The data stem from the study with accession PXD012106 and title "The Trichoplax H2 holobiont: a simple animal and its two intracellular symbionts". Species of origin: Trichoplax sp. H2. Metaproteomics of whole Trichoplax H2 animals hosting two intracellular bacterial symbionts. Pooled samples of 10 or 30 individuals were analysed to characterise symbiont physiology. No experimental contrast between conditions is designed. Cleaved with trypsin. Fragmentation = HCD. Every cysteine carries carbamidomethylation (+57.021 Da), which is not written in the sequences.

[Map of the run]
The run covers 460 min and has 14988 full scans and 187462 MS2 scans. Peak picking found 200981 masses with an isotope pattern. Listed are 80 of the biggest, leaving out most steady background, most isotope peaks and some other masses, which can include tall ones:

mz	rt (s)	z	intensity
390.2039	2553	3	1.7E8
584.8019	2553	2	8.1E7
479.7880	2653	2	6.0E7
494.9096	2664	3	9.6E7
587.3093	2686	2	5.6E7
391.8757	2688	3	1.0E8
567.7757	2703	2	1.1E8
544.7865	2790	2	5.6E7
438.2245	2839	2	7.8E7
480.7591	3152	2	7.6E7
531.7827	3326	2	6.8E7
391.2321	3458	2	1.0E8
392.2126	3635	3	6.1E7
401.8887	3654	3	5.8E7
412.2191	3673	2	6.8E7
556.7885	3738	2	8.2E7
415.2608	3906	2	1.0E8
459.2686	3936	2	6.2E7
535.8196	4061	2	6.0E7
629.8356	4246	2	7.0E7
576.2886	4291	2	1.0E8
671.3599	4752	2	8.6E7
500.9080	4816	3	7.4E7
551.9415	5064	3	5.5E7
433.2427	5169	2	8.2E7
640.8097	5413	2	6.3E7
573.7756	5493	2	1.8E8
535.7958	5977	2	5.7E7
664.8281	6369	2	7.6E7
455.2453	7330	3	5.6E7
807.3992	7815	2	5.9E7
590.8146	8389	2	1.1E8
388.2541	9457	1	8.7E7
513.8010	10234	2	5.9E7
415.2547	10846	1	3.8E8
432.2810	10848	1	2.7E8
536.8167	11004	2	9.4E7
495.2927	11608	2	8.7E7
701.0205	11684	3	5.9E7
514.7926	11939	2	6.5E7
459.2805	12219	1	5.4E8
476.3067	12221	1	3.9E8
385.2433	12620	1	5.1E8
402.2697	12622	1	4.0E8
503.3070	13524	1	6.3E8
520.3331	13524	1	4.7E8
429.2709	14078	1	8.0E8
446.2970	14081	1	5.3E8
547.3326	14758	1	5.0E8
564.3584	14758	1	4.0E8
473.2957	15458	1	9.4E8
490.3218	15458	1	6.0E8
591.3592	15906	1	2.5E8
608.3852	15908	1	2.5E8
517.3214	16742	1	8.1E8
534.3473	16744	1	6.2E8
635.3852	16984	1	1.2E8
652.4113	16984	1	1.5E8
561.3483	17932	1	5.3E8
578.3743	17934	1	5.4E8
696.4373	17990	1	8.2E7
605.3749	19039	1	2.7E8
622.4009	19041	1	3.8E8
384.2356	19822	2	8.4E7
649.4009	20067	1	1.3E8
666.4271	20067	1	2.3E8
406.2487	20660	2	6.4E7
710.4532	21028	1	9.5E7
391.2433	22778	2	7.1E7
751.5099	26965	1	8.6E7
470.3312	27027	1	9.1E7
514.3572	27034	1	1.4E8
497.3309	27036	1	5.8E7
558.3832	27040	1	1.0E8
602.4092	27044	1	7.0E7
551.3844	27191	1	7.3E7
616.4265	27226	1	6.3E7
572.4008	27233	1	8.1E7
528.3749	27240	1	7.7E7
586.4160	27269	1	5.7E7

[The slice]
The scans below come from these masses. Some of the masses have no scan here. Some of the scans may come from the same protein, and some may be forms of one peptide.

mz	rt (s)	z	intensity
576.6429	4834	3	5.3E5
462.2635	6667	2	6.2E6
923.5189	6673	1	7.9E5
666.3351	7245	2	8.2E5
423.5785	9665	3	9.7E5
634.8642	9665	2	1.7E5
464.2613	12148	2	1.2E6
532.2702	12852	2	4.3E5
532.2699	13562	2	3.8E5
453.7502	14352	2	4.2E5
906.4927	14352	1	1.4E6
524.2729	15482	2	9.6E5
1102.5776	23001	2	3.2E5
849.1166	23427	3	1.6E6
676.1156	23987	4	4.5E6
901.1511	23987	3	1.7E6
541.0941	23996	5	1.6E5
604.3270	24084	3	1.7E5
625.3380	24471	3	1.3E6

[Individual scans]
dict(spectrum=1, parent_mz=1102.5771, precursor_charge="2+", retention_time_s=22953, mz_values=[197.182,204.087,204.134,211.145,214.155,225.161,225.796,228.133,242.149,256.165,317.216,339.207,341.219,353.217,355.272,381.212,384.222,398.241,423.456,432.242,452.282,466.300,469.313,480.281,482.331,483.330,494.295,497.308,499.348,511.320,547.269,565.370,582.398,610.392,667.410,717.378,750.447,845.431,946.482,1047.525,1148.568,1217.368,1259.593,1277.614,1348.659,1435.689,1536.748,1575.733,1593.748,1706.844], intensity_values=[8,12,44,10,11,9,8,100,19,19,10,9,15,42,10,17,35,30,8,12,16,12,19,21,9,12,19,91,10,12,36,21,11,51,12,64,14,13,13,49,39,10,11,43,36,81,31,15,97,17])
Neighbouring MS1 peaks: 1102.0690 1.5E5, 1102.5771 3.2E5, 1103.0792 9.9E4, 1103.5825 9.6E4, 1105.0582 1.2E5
Ranking:
1) GVVQLLGTSAETTTQGLDDLGK at M+1, probability 0.99
Fragment matches:
204.13 → y(2)
317.22 → y(3)
432.24 → y(4)
547.27 → y(5)
717.38 → y(7)
845.43 → y(8)
946.48 → y(9)
1047.53 → y(10)
1148.57 → y(11)
1277.61 → y(12)
1348.66 → y(13)
1435.69 → y(14)
1536.75 → y(15)
1593.75 → y(16)
1706.84 → y(17)
256.17 → b(3)
384.22 → b(4)
497.31 → b(5)
610.39 → b(6)
667.41 → b(7)
1259.59 → y(12)-H2O
1575.73 → y(16)-H2O
480.28 → b(5)-NH3
750.45 → b(8)-H2O
469.31 → a(5)
582.40 → a(6)
214.16 → internal QL-CO
228.13 → internal VQ
242.15 → internal QL
341.22 → internal VQL

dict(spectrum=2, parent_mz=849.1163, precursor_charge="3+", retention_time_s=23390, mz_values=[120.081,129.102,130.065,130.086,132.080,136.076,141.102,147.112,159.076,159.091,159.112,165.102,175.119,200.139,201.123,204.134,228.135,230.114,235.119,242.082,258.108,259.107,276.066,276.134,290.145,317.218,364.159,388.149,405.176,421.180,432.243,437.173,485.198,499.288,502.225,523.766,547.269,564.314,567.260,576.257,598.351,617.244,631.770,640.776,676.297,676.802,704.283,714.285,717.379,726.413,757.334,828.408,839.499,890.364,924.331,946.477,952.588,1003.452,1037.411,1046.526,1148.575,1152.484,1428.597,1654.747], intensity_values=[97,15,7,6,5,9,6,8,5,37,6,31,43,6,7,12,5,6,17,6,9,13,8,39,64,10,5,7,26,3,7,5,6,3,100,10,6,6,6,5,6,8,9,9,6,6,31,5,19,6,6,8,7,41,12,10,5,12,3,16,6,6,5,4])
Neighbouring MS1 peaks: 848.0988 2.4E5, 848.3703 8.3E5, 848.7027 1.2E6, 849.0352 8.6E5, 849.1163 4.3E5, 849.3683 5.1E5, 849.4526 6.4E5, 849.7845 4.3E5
Ranking:
1) VDKGVVQLLGTSAETTTQGLDDLGK, probability 0.90
Fragment matches:
147.11 → y(1)
204.13 → y(2)
317.22 → y(3)
159.11 → y(3)++
432.24 → y(4)
547.27 → y(5)
717.38 → y(7)
946.48 → y(9)
1148.58 → y(11)
499.29 → b(5)
598.35 → b(6)
726.41 → b(7)
839.50 → b(8)
952.59 → b(9)
129.10 → y(1)-H2O
130.09 → y(1)-NH3
828.41 → y(8)-NH3
Likely also present: FQEVPHEGPMCDLLWSDPDDR, charge 3, m/z 848.37; its peaks: y(1) 175.12, b(2) 276.13, y(2) 290.15, b(3) 405.18, y(4) 502.23, y(6) 704.28, y(7) 890.36, y(8) 1003.45

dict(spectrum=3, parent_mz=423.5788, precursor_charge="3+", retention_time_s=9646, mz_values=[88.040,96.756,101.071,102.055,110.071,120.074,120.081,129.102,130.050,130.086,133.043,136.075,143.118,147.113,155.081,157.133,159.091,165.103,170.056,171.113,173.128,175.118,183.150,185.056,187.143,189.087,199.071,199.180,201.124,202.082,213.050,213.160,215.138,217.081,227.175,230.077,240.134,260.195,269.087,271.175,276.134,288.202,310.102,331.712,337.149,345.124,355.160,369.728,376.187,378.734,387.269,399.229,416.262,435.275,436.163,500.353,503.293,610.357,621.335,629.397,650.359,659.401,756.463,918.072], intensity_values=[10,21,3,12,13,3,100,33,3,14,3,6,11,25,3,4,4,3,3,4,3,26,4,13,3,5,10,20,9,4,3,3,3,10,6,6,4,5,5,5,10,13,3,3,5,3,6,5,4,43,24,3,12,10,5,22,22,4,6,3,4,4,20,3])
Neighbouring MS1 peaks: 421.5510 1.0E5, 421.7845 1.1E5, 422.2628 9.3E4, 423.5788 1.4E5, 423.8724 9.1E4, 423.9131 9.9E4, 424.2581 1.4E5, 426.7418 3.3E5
Ranking:
1) DNGIIPGIKVDK, probability 0.90
Fragment matches:
147.11 → y(1)
659.40 → y(6)
756.46 → y(7)
378.73 → y(7)++
435.28 → y(8)++
230.08 → b(2)
129.10 → y(1)-H2O
130.09 → y(1)-NH3
369.73 → y(7)-H2O++
213.05 → b(2)-NH3
269.09 → b(3)-H2O
88.04 → a(1)
202.08 → a(2)
610.36 → internal PGIKVD
Likely also present: FQCPSFSQIR, charge 3, m/z 423.87; its peaks: y(1) 175.12, b(2) 276.13, y(2) 288.20, y(3) 416.26, b(3) 436.16, y(4) 503.29, y(5) 650.36

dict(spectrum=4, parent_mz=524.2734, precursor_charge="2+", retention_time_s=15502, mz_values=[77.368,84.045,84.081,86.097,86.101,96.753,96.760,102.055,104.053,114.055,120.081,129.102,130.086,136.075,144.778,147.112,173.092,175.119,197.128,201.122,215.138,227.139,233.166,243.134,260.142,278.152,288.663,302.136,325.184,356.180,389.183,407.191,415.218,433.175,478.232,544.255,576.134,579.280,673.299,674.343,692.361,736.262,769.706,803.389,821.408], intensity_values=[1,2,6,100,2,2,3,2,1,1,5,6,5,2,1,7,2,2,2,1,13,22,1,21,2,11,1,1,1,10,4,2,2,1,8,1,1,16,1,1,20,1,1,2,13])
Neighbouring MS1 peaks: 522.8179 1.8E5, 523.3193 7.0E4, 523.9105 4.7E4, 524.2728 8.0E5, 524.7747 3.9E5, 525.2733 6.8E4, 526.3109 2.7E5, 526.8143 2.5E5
Ranking:
1) (ac)-ALELTAEMK, probability 0.99
Fragment matches:
147.11 → y(1)
278.15 → y(2)
407.19 → y(3)
478.23 → y(4)
579.28 → y(5)
692.36 → y(6)
821.41 → y(7)
114.06 → b(1)
227.14 → b(2)
356.18 → b(3)
129.10 → y(1)-H2O
130.09 → y(1)-NH3
260.14 → y(2)-H2O
389.18 → y(3)-H2O
674.34 → y(6)-H2O
803.39 → y(7)-H2O
173.09 → internal TA
197.13 → internal LT-H2O
215.14 → internal LT
243.13 → internal LE
302.14 → internal TAE
415.22 → internal ELTA
433.18 → internal TAEM
84.05 → Imm-E-H2O
84.08 → Imm-K-NH3
86.10 → Imm-L/I
102.06 → Imm-E
104.05 → Imm-M

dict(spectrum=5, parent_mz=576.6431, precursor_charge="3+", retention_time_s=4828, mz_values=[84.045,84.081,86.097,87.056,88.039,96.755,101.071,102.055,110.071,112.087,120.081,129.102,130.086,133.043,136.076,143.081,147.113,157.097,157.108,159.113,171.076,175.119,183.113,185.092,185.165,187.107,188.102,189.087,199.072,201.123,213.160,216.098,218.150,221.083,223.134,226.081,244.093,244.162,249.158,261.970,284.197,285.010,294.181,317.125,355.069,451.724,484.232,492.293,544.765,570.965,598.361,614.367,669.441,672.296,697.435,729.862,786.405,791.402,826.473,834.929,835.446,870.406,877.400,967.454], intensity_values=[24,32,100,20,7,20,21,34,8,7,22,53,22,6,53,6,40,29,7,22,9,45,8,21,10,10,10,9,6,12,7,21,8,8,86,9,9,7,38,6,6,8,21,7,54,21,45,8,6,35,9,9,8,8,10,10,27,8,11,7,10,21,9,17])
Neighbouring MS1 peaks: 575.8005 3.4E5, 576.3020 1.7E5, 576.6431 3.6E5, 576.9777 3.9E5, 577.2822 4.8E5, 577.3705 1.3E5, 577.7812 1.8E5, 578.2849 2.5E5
Ranking:
1) RLASIGVENVEDNRR, probability 0.99
Fragment matches:
175.12 → y(1)
223.13 → y(3)++
451.72 → y(7)++
729.86 → y(13)++
786.41 → y(14)++
598.36 → b(6)
697.44 → b(7)
826.47 → b(8)
157.11 → y(1)-H2O
672.30 → y(5)-NH3
669.44 → a(7)
570.97 → p-NH3+++
84.05 → Imm-E-H2O
86.10 → Imm-L/I
87.06 → Imm-N
88.04 → Imm-D
102.06 → Imm-E
112.09 → Imm-R-NH3

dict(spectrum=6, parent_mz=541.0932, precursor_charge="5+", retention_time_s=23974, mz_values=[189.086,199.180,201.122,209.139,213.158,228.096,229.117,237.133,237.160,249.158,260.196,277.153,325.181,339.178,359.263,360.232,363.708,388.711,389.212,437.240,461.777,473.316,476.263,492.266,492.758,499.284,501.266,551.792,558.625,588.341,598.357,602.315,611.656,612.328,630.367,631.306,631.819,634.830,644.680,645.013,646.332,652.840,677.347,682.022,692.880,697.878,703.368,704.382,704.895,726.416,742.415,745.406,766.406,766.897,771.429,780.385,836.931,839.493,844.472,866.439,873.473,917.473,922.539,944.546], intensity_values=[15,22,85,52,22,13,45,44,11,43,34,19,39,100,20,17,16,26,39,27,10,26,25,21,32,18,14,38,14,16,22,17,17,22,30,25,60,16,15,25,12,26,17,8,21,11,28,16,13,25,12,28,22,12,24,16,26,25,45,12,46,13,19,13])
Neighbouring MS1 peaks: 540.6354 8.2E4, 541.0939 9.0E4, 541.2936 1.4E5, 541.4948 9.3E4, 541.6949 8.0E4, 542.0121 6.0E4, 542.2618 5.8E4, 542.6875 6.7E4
Against scan 2, the neutral mass is about 156.10 Da heavier. Shared peaks include scan 2's b(5), b(6), b(7) and b(8). Moved by the same mass, divided by the ion's charge: scan 2's y(2) to 360.23 (y(3) here), y(3) to 473.32 (y(4) here), y(3)++ to 237.16 (y(4)++ here), y(4) to 588.34 (y(5) here), y(5) to 703.37 (y(6) here).
Ranking:
1) VDKGVVQLLGTSAETTTQGLDDLGKR, probability 0.99
Fragment matches:
360.23 → y(3)
473.32 → y(4)
237.16 → y(4)++
588.34 → y(5)
703.37 → y(6)
873.47 → y(8)
437.24 → y(8)++
501.27 → y(9)++
551.79 → y(10)++
602.32 → y(11)++
652.84 → y(12)++
499.28 → b(5)
598.36 → b(6)
726.42 → b(7)
363.71 → b(7)++
839.49 → b(8)
492.27 → y(9)-H2O++
492.76 → y(9)-NH3++
325.18 → b(3)-H2O

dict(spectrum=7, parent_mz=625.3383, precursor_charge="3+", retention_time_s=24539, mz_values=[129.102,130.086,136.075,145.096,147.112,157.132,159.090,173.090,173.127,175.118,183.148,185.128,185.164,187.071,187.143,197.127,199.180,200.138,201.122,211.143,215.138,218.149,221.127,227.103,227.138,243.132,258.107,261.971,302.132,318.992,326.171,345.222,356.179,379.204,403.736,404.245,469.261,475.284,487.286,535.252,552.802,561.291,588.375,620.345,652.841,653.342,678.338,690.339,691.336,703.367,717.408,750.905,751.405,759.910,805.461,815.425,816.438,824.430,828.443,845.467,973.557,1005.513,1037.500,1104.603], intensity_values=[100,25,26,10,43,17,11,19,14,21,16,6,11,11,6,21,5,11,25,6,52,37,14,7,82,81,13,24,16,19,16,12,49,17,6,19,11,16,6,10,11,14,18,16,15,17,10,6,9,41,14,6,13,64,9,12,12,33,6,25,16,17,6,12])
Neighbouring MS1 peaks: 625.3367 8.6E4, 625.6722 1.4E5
Compared with scan 4, the neutral mass is about 826.46 Da heavier. Shared peaks include scan 4's b(2), b(3) and y(1). Shifted by that mass: that scan's y(2) to 1104.60 (y(10) here).
Ranking:
1) (ac)-ALELTAEMKQELASVAK, probability 0.99
Fragment matches:
147.11 → y(1)
218.15 → y(2)
404.25 → y(4)
475.28 → y(5)
588.38 → y(6)
717.41 → y(7)
845.47 → y(8)
973.56 → y(9)
487.29 → y(9)++
1104.60 → y(10)
552.80 → y(10)++
652.84 → y(12)++
703.37 → y(13)++
759.91 → y(14)++
824.43 → y(15)++
227.14 → b(2)
356.18 → b(3)
469.26 → b(4)
129.10 → y(1)-H2O
130.09 → y(1)-NH3
200.14 → y(2)-H2O
201.12 → y(2)-NH3
828.44 → y(8)-NH3
750.91 → y(14)-H2O++
751.41 → y(14)-NH3++
815.43 → y(15)-H2O++
145.10 → internal TA-CO
157.13 → internal LA-CO
173.09 → internal TA
185.13 → internal LA
187.14 → internal LT-CO
197.13 → internal LT-H2O
215.14 → internal LT
243.13 → internal LE
258.11 → internal QE
302.13 → internal TAE
653.34 → y(12)++ isotope

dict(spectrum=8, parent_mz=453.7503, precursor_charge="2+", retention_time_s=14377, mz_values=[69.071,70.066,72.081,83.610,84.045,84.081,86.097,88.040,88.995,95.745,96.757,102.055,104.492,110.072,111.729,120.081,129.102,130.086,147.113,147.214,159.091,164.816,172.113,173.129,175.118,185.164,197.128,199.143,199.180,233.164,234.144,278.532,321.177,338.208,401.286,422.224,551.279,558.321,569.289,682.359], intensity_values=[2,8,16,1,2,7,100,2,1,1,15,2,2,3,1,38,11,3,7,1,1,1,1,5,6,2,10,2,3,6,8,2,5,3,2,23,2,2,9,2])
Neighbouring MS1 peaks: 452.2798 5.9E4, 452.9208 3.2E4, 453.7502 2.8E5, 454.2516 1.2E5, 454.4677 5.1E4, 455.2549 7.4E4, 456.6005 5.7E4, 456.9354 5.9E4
Ranking:
1) (pyro)-QLLFTSSK, probability 0.99
Fragment matches:
147.11 → y(1)
234.14 → y(2)
321.18 → y(3)
422.22 → y(4)
569.29 → y(5)
338.21 → b(3)
129.10 → y(1)-H2O
130.09 → y(1)-NH3
551.28 → y(5)-H2O
84.05 → a(1)
197.13 → a(2)
84.08 → Imm-K-NH3
86.10 → Imm-L/I
120.08 → Imm-F

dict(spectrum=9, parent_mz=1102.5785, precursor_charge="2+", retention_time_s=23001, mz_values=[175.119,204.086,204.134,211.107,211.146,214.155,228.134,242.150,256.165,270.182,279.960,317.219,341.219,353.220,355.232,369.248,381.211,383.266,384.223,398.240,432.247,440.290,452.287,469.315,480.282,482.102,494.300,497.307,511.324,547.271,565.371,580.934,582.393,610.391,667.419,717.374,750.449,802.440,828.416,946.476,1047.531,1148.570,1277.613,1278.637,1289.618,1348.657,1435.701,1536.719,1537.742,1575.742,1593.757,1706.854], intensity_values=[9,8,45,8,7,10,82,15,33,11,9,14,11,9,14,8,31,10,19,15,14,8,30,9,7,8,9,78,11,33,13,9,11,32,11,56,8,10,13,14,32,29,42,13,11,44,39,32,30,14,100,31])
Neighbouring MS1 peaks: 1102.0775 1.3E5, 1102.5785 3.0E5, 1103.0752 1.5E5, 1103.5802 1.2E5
Ranking:
1) GVVQLLGTSAETTTQGLDDLGK at M+1, probability 0.99
Fragment matches:
204.13 → y(2)
317.22 → y(3)
432.25 → y(4)
547.27 → y(5)
717.37 → y(7)
946.48 → y(9)
1047.53 → y(10)
1148.57 → y(11)
1277.61 → y(12)
1348.66 → y(13)
1435.70 → y(14)
1536.72 → y(15)
1593.76 → y(16)
1706.85 → y(17)
256.17 → b(3)
384.22 → b(4)
497.31 → b(5)
610.39 → b(6)
667.42 → b(7)
828.42 → y(8)-NH3
1575.74 → y(16)-H2O
480.28 → b(5)-NH3
750.45 → b(8)-H2O
469.32 → a(5)
582.39 → a(6)
214.16 → internal QL-CO
228.13 → internal VQ
242.15 → internal QL
341.22 → internal VQL
355.23 → internal QLL

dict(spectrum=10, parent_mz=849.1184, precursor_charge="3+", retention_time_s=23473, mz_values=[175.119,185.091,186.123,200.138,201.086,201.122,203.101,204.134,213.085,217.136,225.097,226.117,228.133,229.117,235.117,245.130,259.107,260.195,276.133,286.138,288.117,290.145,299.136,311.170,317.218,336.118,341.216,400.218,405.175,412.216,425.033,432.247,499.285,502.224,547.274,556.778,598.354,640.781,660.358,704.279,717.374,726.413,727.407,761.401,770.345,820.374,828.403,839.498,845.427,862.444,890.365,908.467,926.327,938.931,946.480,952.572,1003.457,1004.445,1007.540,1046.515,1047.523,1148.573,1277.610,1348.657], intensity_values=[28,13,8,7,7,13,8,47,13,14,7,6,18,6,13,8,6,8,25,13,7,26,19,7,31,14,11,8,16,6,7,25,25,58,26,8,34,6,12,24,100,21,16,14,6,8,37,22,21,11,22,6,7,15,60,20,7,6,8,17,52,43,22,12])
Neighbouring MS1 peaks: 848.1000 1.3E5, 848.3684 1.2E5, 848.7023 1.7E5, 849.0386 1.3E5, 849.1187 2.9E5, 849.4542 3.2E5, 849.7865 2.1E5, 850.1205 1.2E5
Same precursor as scan 2. Shared peaks include scan 2's b(9), y(2), y(3), y(4), y(5), y(7), y(9) and y(11).
Ranking:
1) VDKGVVQLLGTSAETTTQGLDDLGK, probability 0.99
Fragment matches:
204.13 → y(2)
317.22 → y(3)
432.25 → y(4)
547.27 → y(5)
660.36 → y(6)
717.37 → y(7)
845.43 → y(8)
946.48 → y(9)
1047.52 → y(10)
1148.57 → y(11)
1277.61 → y(12)
1348.66 → y(13)
400.22 → b(4)
499.29 → b(5)
598.35 → b(6)
726.41 → b(7)
839.50 → b(8)
952.57 → b(9)
186.12 → y(2)-H2O
828.40 → y(8)-NH3
185.09 → internal TT-H2O
200.14 → internal VQ-CO
201.09 → internal AE
201.12 → internal LD-CO
203.10 → internal TT
228.13 → internal VQ
229.12 → internal LD
286.14 → internal GLD
288.12 → internal SAE
341.22 → internal VQL
Likely also present: FQEVPHEGPMCDLLWSDPDDR, charge 3, m/z 848.37; its peaks: y(1) 175.12, b(2) 276.13, y(2) 290.15, b(3) 405.18, y(4) 502.22, y(6) 704.28, y(7) 890.37

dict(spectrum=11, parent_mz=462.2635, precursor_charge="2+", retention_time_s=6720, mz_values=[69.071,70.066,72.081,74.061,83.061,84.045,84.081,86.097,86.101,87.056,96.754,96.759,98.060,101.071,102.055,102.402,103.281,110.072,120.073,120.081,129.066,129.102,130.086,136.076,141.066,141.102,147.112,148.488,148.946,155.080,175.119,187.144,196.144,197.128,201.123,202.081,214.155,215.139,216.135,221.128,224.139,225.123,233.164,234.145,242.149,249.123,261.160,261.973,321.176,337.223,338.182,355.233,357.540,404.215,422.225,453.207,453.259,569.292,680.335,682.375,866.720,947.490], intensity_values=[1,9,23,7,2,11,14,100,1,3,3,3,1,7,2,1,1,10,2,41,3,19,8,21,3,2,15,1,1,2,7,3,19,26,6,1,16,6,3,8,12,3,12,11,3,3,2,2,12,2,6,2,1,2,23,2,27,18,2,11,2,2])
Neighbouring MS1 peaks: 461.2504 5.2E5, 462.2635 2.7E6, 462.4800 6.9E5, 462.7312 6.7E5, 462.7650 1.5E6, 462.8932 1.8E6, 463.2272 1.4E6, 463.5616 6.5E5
Relative to scan 8, this peptide measures about 17.03 Da heavier. Shared peaks include scan 8's y(1), y(2), y(3), y(4) and y(5). Shifted by that mass: that scan's b(3) to 355.23.
Ranking:
1) QLLFTSSK, probability 0.99
Fragment matches:
147.11 → y(1)
234.15 → y(2)
321.18 → y(3)
422.23 → y(4)
569.29 → y(5)
682.38 → y(6)
242.15 → b(2)
355.23 → b(3)
129.10 → y(1)-H2O
130.09 → y(1)-NH3
216.14 → y(2)-H2O
404.22 → y(4)-H2O
224.14 → b(2)-H2O
225.12 → b(2)-NH3
337.22 → b(3)-H2O
101.07 → a(1)
214.16 → a(2)
453.26 → p-H2O++
221.13 → internal FT-CO
233.16 → internal LF-CO
249.12 → internal FT
261.16 → internal LF
74.06 → Imm-T
84.05 → Imm-Q-NH3
84.08 → Imm-K-NH3
86.10 → Imm-L/I
120.08 → Imm-F

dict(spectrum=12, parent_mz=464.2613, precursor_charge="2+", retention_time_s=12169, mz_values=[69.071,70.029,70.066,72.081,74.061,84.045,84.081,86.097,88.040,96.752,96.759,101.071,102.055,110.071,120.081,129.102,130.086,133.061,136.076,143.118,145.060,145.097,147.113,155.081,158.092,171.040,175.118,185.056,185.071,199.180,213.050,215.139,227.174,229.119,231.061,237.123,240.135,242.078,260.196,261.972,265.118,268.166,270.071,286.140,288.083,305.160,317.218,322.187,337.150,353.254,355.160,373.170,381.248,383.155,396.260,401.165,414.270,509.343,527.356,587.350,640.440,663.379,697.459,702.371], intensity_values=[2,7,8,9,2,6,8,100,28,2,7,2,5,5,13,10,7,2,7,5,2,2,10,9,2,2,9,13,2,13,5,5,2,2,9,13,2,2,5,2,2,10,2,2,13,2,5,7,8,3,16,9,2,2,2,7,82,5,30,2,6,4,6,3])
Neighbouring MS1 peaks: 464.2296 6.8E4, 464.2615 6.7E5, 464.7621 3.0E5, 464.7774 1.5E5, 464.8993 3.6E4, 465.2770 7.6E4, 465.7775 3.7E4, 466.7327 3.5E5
Ranking:
1) DN(deam)GIIPGIK, probability 0.98
Fragment matches:
147.11 → y(1)
260.20 → y(2)
317.22 → y(3)
414.27 → y(4)
527.36 → y(5)
640.44 → y(6)
697.46 → y(7)
231.06 → b(2)
288.08 → b(3)
401.17 → b(4)
129.10 → y(1)-H2O
130.09 → y(1)-NH3
396.26 → y(4)-H2O
213.05 → b(2)-H2O
270.07 → b(3)-H2O
383.16 → b(4)-H2O
88.04 → a(1)
373.17 → a(4)
155.08 → internal PG
199.18 → internal II-CO
227.17 → internal II
268.17 → internal IPG
286.14 → internal N(deam)GI
381.25 → internal GIIP
70.07 → Imm-P
84.08 → Imm-K-NH3
86.10 → Imm-L/I

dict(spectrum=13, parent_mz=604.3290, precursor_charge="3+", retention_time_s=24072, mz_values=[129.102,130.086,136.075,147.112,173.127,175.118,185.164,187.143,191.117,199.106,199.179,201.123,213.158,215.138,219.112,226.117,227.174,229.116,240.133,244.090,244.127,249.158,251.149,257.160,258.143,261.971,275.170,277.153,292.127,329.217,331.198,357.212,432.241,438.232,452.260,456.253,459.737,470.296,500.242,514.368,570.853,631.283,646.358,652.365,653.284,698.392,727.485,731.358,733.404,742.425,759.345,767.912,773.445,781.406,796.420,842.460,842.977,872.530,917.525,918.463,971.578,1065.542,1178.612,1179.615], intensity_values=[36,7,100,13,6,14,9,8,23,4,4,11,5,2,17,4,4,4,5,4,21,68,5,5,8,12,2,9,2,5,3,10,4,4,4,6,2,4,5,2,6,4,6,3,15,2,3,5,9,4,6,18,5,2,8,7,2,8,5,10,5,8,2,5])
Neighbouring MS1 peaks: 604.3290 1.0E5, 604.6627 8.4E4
Ranking:
1) YISGVILFHETLYQK, probability 0.99
Fragment matches:
147.11 → y(1)
275.17 → y(2)
438.23 → y(3)
652.37 → y(5)
781.41 → y(6)
918.46 → y(7)
459.74 → y(7)++
1065.54 → y(8)
1178.61 → y(9)
646.36 → y(10)++
767.91 → y(13)++
277.15 → b(2)
129.10 → y(1)-H2O
130.09 → y(1)-NH3
257.16 → y(2)-H2O
258.14 → y(2)-NH3
249.16 → a(2)
173.13 → internal IS-CO
185.16 → internal VI-CO
187.14 → internal TL-CO
199.18 → internal IL-CO
201.12 → internal IS
213.16 → internal VI
215.14 → internal TL
226.12 → internal SGV-H2O
227.17 → internal IL
244.13 → internal SGV
292.13 → internal YQ
357.21 → internal ISGV
136.08 → Imm-Y

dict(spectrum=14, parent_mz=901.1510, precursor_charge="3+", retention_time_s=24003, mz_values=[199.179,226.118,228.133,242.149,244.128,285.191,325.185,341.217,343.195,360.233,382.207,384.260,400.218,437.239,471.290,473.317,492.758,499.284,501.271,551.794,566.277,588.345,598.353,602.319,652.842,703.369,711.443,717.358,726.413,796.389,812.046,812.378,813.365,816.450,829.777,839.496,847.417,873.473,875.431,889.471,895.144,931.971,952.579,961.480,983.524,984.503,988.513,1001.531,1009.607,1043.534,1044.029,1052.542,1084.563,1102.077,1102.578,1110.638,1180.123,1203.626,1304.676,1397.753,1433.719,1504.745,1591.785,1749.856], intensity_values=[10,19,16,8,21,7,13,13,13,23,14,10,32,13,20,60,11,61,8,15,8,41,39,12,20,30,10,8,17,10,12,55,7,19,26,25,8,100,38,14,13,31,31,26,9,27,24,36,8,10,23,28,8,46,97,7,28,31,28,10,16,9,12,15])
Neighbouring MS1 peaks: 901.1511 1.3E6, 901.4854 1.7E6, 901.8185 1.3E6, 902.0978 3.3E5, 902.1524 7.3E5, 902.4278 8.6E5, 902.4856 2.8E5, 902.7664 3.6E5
The same neutral mass as scan 6, at another charge and at about the same time. Shared peaks include that scan's y(5), y(6), y(8), y(8)++, y(9)++, y(10)++, y(11)++ and y(12)++.
Ranking:
1) VDKGVVQLLGTSAETTTQGLDDLGKR, probability 0.99
Fragment matches:
360.23 → y(3)
473.32 → y(4)
588.35 → y(5)
703.37 → y(6)
816.45 → y(7)
873.47 → y(8)
437.24 → y(8)++
1001.53 → y(9)
501.27 → y(9)++
1102.58 → y(10)
551.79 → y(10)++
1203.63 → y(11)
602.32 → y(11)++
1304.68 → y(12)
652.84 → y(12)++
1433.72 → y(13)
717.36 → y(13)++
1504.75 → y(14)
1591.79 → y(15)
796.39 → y(15)++
1749.86 → y(17)
875.43 → y(17)++
931.97 → y(18)++
988.51 → y(19)++
1052.54 → y(20)++
1102.08 → y(21)++
1180.12 → y(23)++
829.78 → y(24)+++
343.20 → b(3)
400.22 → b(4)
499.28 → b(5)
598.35 → b(6)
726.41 → b(7)
839.50 → b(8)
952.58 → b(9)
1009.61 → b(10)
1110.64 → b(11)
1397.75 → b(14)
983.52 → y(9)-H2O
984.50 → y(9)-NH3
492.76 → y(9)-NH3++
1084.56 → y(10)-H2O
1043.53 → y(20)-H2O++
1044.03 → y(20)-NH3++
325.19 → b(3)-H2O
382.21 → b(4)-H2O
471.29 → a(5)
895.14 → p-H2O+++
228.13 → internal VQ
242.15 → internal QL
244.13 → internal DK
285.19 → internal KGV
341.22 → internal VQL
384.26 → internal KGVV

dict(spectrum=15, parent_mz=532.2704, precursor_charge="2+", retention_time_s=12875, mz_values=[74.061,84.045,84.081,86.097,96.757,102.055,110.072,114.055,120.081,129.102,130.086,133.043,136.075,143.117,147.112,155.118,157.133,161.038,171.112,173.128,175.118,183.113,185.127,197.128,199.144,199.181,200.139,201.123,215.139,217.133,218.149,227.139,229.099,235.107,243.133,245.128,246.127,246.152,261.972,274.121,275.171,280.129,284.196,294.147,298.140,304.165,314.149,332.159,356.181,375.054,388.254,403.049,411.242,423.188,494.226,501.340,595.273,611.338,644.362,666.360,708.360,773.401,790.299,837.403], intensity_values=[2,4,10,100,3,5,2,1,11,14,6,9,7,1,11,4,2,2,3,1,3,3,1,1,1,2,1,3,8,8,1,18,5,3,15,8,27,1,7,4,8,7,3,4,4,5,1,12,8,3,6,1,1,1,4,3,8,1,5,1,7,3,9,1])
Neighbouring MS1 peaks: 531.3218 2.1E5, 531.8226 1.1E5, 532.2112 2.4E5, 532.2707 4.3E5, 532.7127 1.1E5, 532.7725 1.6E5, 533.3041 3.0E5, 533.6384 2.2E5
Compared with scan 4, the neutral mass is about 15.99 Da heavier. The peaks in common include scan 4's b(1), b(2), b(3) and y(1). Moved by the same mass: scan 4's y(2) to 294.15, y(3) to 423.19, y(4) to 494.23, y(5) to 595.27, y(6) to 708.36.
Ranking:
1) (ac)-ALELTAEM(ox)K, probability 0.99
Fragment matches:
147.11 → y(1)
294.15 → y(2)
423.19 → y(3)
494.23 → y(4)
595.27 → y(5)
298.14 → y(5)++
708.36 → y(6)
837.40 → y(7)
114.06 → b(1)
227.14 → b(2)
356.18 → b(3)
129.10 → y(1)-H2O
130.09 → y(1)-NH3
644.36 → y(6)-CH4SO
773.40 → y(7)-CH4SO
199.14 → a(2)
197.13 → internal LT-H2O
215.14 → internal LT
243.13 → internal LE
74.06 → Imm-T
84.05 → Imm-E-H2O
84.08 → Imm-K-NH3
86.10 → Imm-L/I
102.06 → Imm-E

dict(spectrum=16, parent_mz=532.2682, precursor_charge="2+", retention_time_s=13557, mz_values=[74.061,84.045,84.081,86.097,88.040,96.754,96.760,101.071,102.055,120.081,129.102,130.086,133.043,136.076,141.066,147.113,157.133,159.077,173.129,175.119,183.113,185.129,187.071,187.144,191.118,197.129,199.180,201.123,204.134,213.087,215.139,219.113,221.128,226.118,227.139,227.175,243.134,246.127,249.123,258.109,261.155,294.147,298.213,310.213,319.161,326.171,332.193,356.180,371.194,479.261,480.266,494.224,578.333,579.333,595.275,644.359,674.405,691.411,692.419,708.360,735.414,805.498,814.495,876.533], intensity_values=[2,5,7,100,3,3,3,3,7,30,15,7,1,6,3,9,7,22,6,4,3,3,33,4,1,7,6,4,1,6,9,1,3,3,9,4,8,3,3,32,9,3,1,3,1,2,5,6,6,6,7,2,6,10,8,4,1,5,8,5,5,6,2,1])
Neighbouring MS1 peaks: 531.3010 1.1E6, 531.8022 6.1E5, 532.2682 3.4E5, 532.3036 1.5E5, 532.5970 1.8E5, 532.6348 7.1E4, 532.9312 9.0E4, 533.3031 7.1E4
The same precursor as scan 15, but 11 min later. The peaks in common include scan 15's b(2), b(3), y(1), y(2), y(4), y(5) and y(6).
Ranking:
1) (ac)-ALELTAEM(ox)K, probability 0.99
Fragment matches:
147.11 → y(1)
294.15 → y(2)
494.22 → y(4)
595.28 → y(5)
708.36 → y(6)
227.14 → b(2)
356.18 → b(3)
129.10 → y(1)-H2O
130.09 → y(1)-NH3
644.36 → y(6)-CH4SO
74.06 → Imm-T
84.05 → Imm-E-H2O
84.08 → Imm-K-NH3
86.10 → Imm-L/I
102.06 → Imm-E
Likely also present: DAALLVFANK, charge 2, m/z 531.30; its peaks: b(2) 187.07, b(3) 258.11, y(2) 261.16, y(3) 332.19, b(4) 371.19, y(4) 479.26, y(5) 578.33, y(6) 691.41

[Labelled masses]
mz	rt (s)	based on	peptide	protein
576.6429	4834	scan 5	RLASIGVENVEDNRR	Fructose-bisphosphate aldolase (B3S803)
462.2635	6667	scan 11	QLLFTSSK	Fructose-bisphosphate aldolase (B3S803)
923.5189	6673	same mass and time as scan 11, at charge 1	QLLFTSSK	Fructose-bisphosphate aldolase (B3S803)
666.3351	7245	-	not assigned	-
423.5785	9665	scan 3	DNGIIPGIKVDK	Fructose-bisphosphate aldolase (B3S803)
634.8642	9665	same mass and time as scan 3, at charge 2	DNGIIPGIKVDK	Fructose-bisphosphate aldolase (B3S803)
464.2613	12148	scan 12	DN(deam)GIIPGIK	Fructose-bisphosphate aldolase (B3S803)
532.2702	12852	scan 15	(ac)-ALELTAEM(ox)K	Fructose-bisphosphate aldolase (B3S803)
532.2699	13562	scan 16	(ac)-ALELTAEM(ox)K	Fructose-bisphosphate aldolase (B3S803)
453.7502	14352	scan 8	(pyro)-QLLFTSSK	Fructose-bisphosphate aldolase (B3S803)
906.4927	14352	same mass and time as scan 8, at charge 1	(pyro)-QLLFTSSK	Fructose-bisphosphate aldolase (B3S803)
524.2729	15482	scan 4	(ac)-ALELTAEMK	Fructose-bisphosphate aldolase (B3S803)
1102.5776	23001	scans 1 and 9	GVVQLLGTSAETTTQGLDDLGK at M+1	Fructose-bisphosphate aldolase (B3S803)
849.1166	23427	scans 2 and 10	VDKGVVQLLGTSAETTTQGLDDLGK	Fructose-bisphosphate aldolase (B3S803)
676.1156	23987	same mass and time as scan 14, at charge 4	VDKGVVQLLGTSAETTTQGLDDLGKR	Fructose-bisphosphate aldolase (B3S803)
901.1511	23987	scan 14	VDKGVVQLLGTSAETTTQGLDDLGKR	Fructose-bisphosphate aldolase (B3S803)
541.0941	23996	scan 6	VDKGVVQLLGTSAETTTQGLDDLGKR	Fructose-bisphosphate aldolase (B3S803)
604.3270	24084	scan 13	YISGVILFHETLYQK	Fructose-bisphosphate aldolase (B3S803)
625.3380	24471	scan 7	(ac)-ALELTAEMKQELASVAK	Fructose-bisphosphate aldolase (B3S803)

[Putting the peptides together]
- Scans 1, 2, 3, 4, 5, 6, 7, 8, 9, 10, 11, 12, 13, 14, 15 and 16: 10 peptides of Fructose-bisphosphate aldolase (TRIADDRAFT_38271, B3S803, Trichoplax adhaerens). These scans cover residues 2-18, 40-54, 58-65, 70-84 and 97-131 of its 361 residues.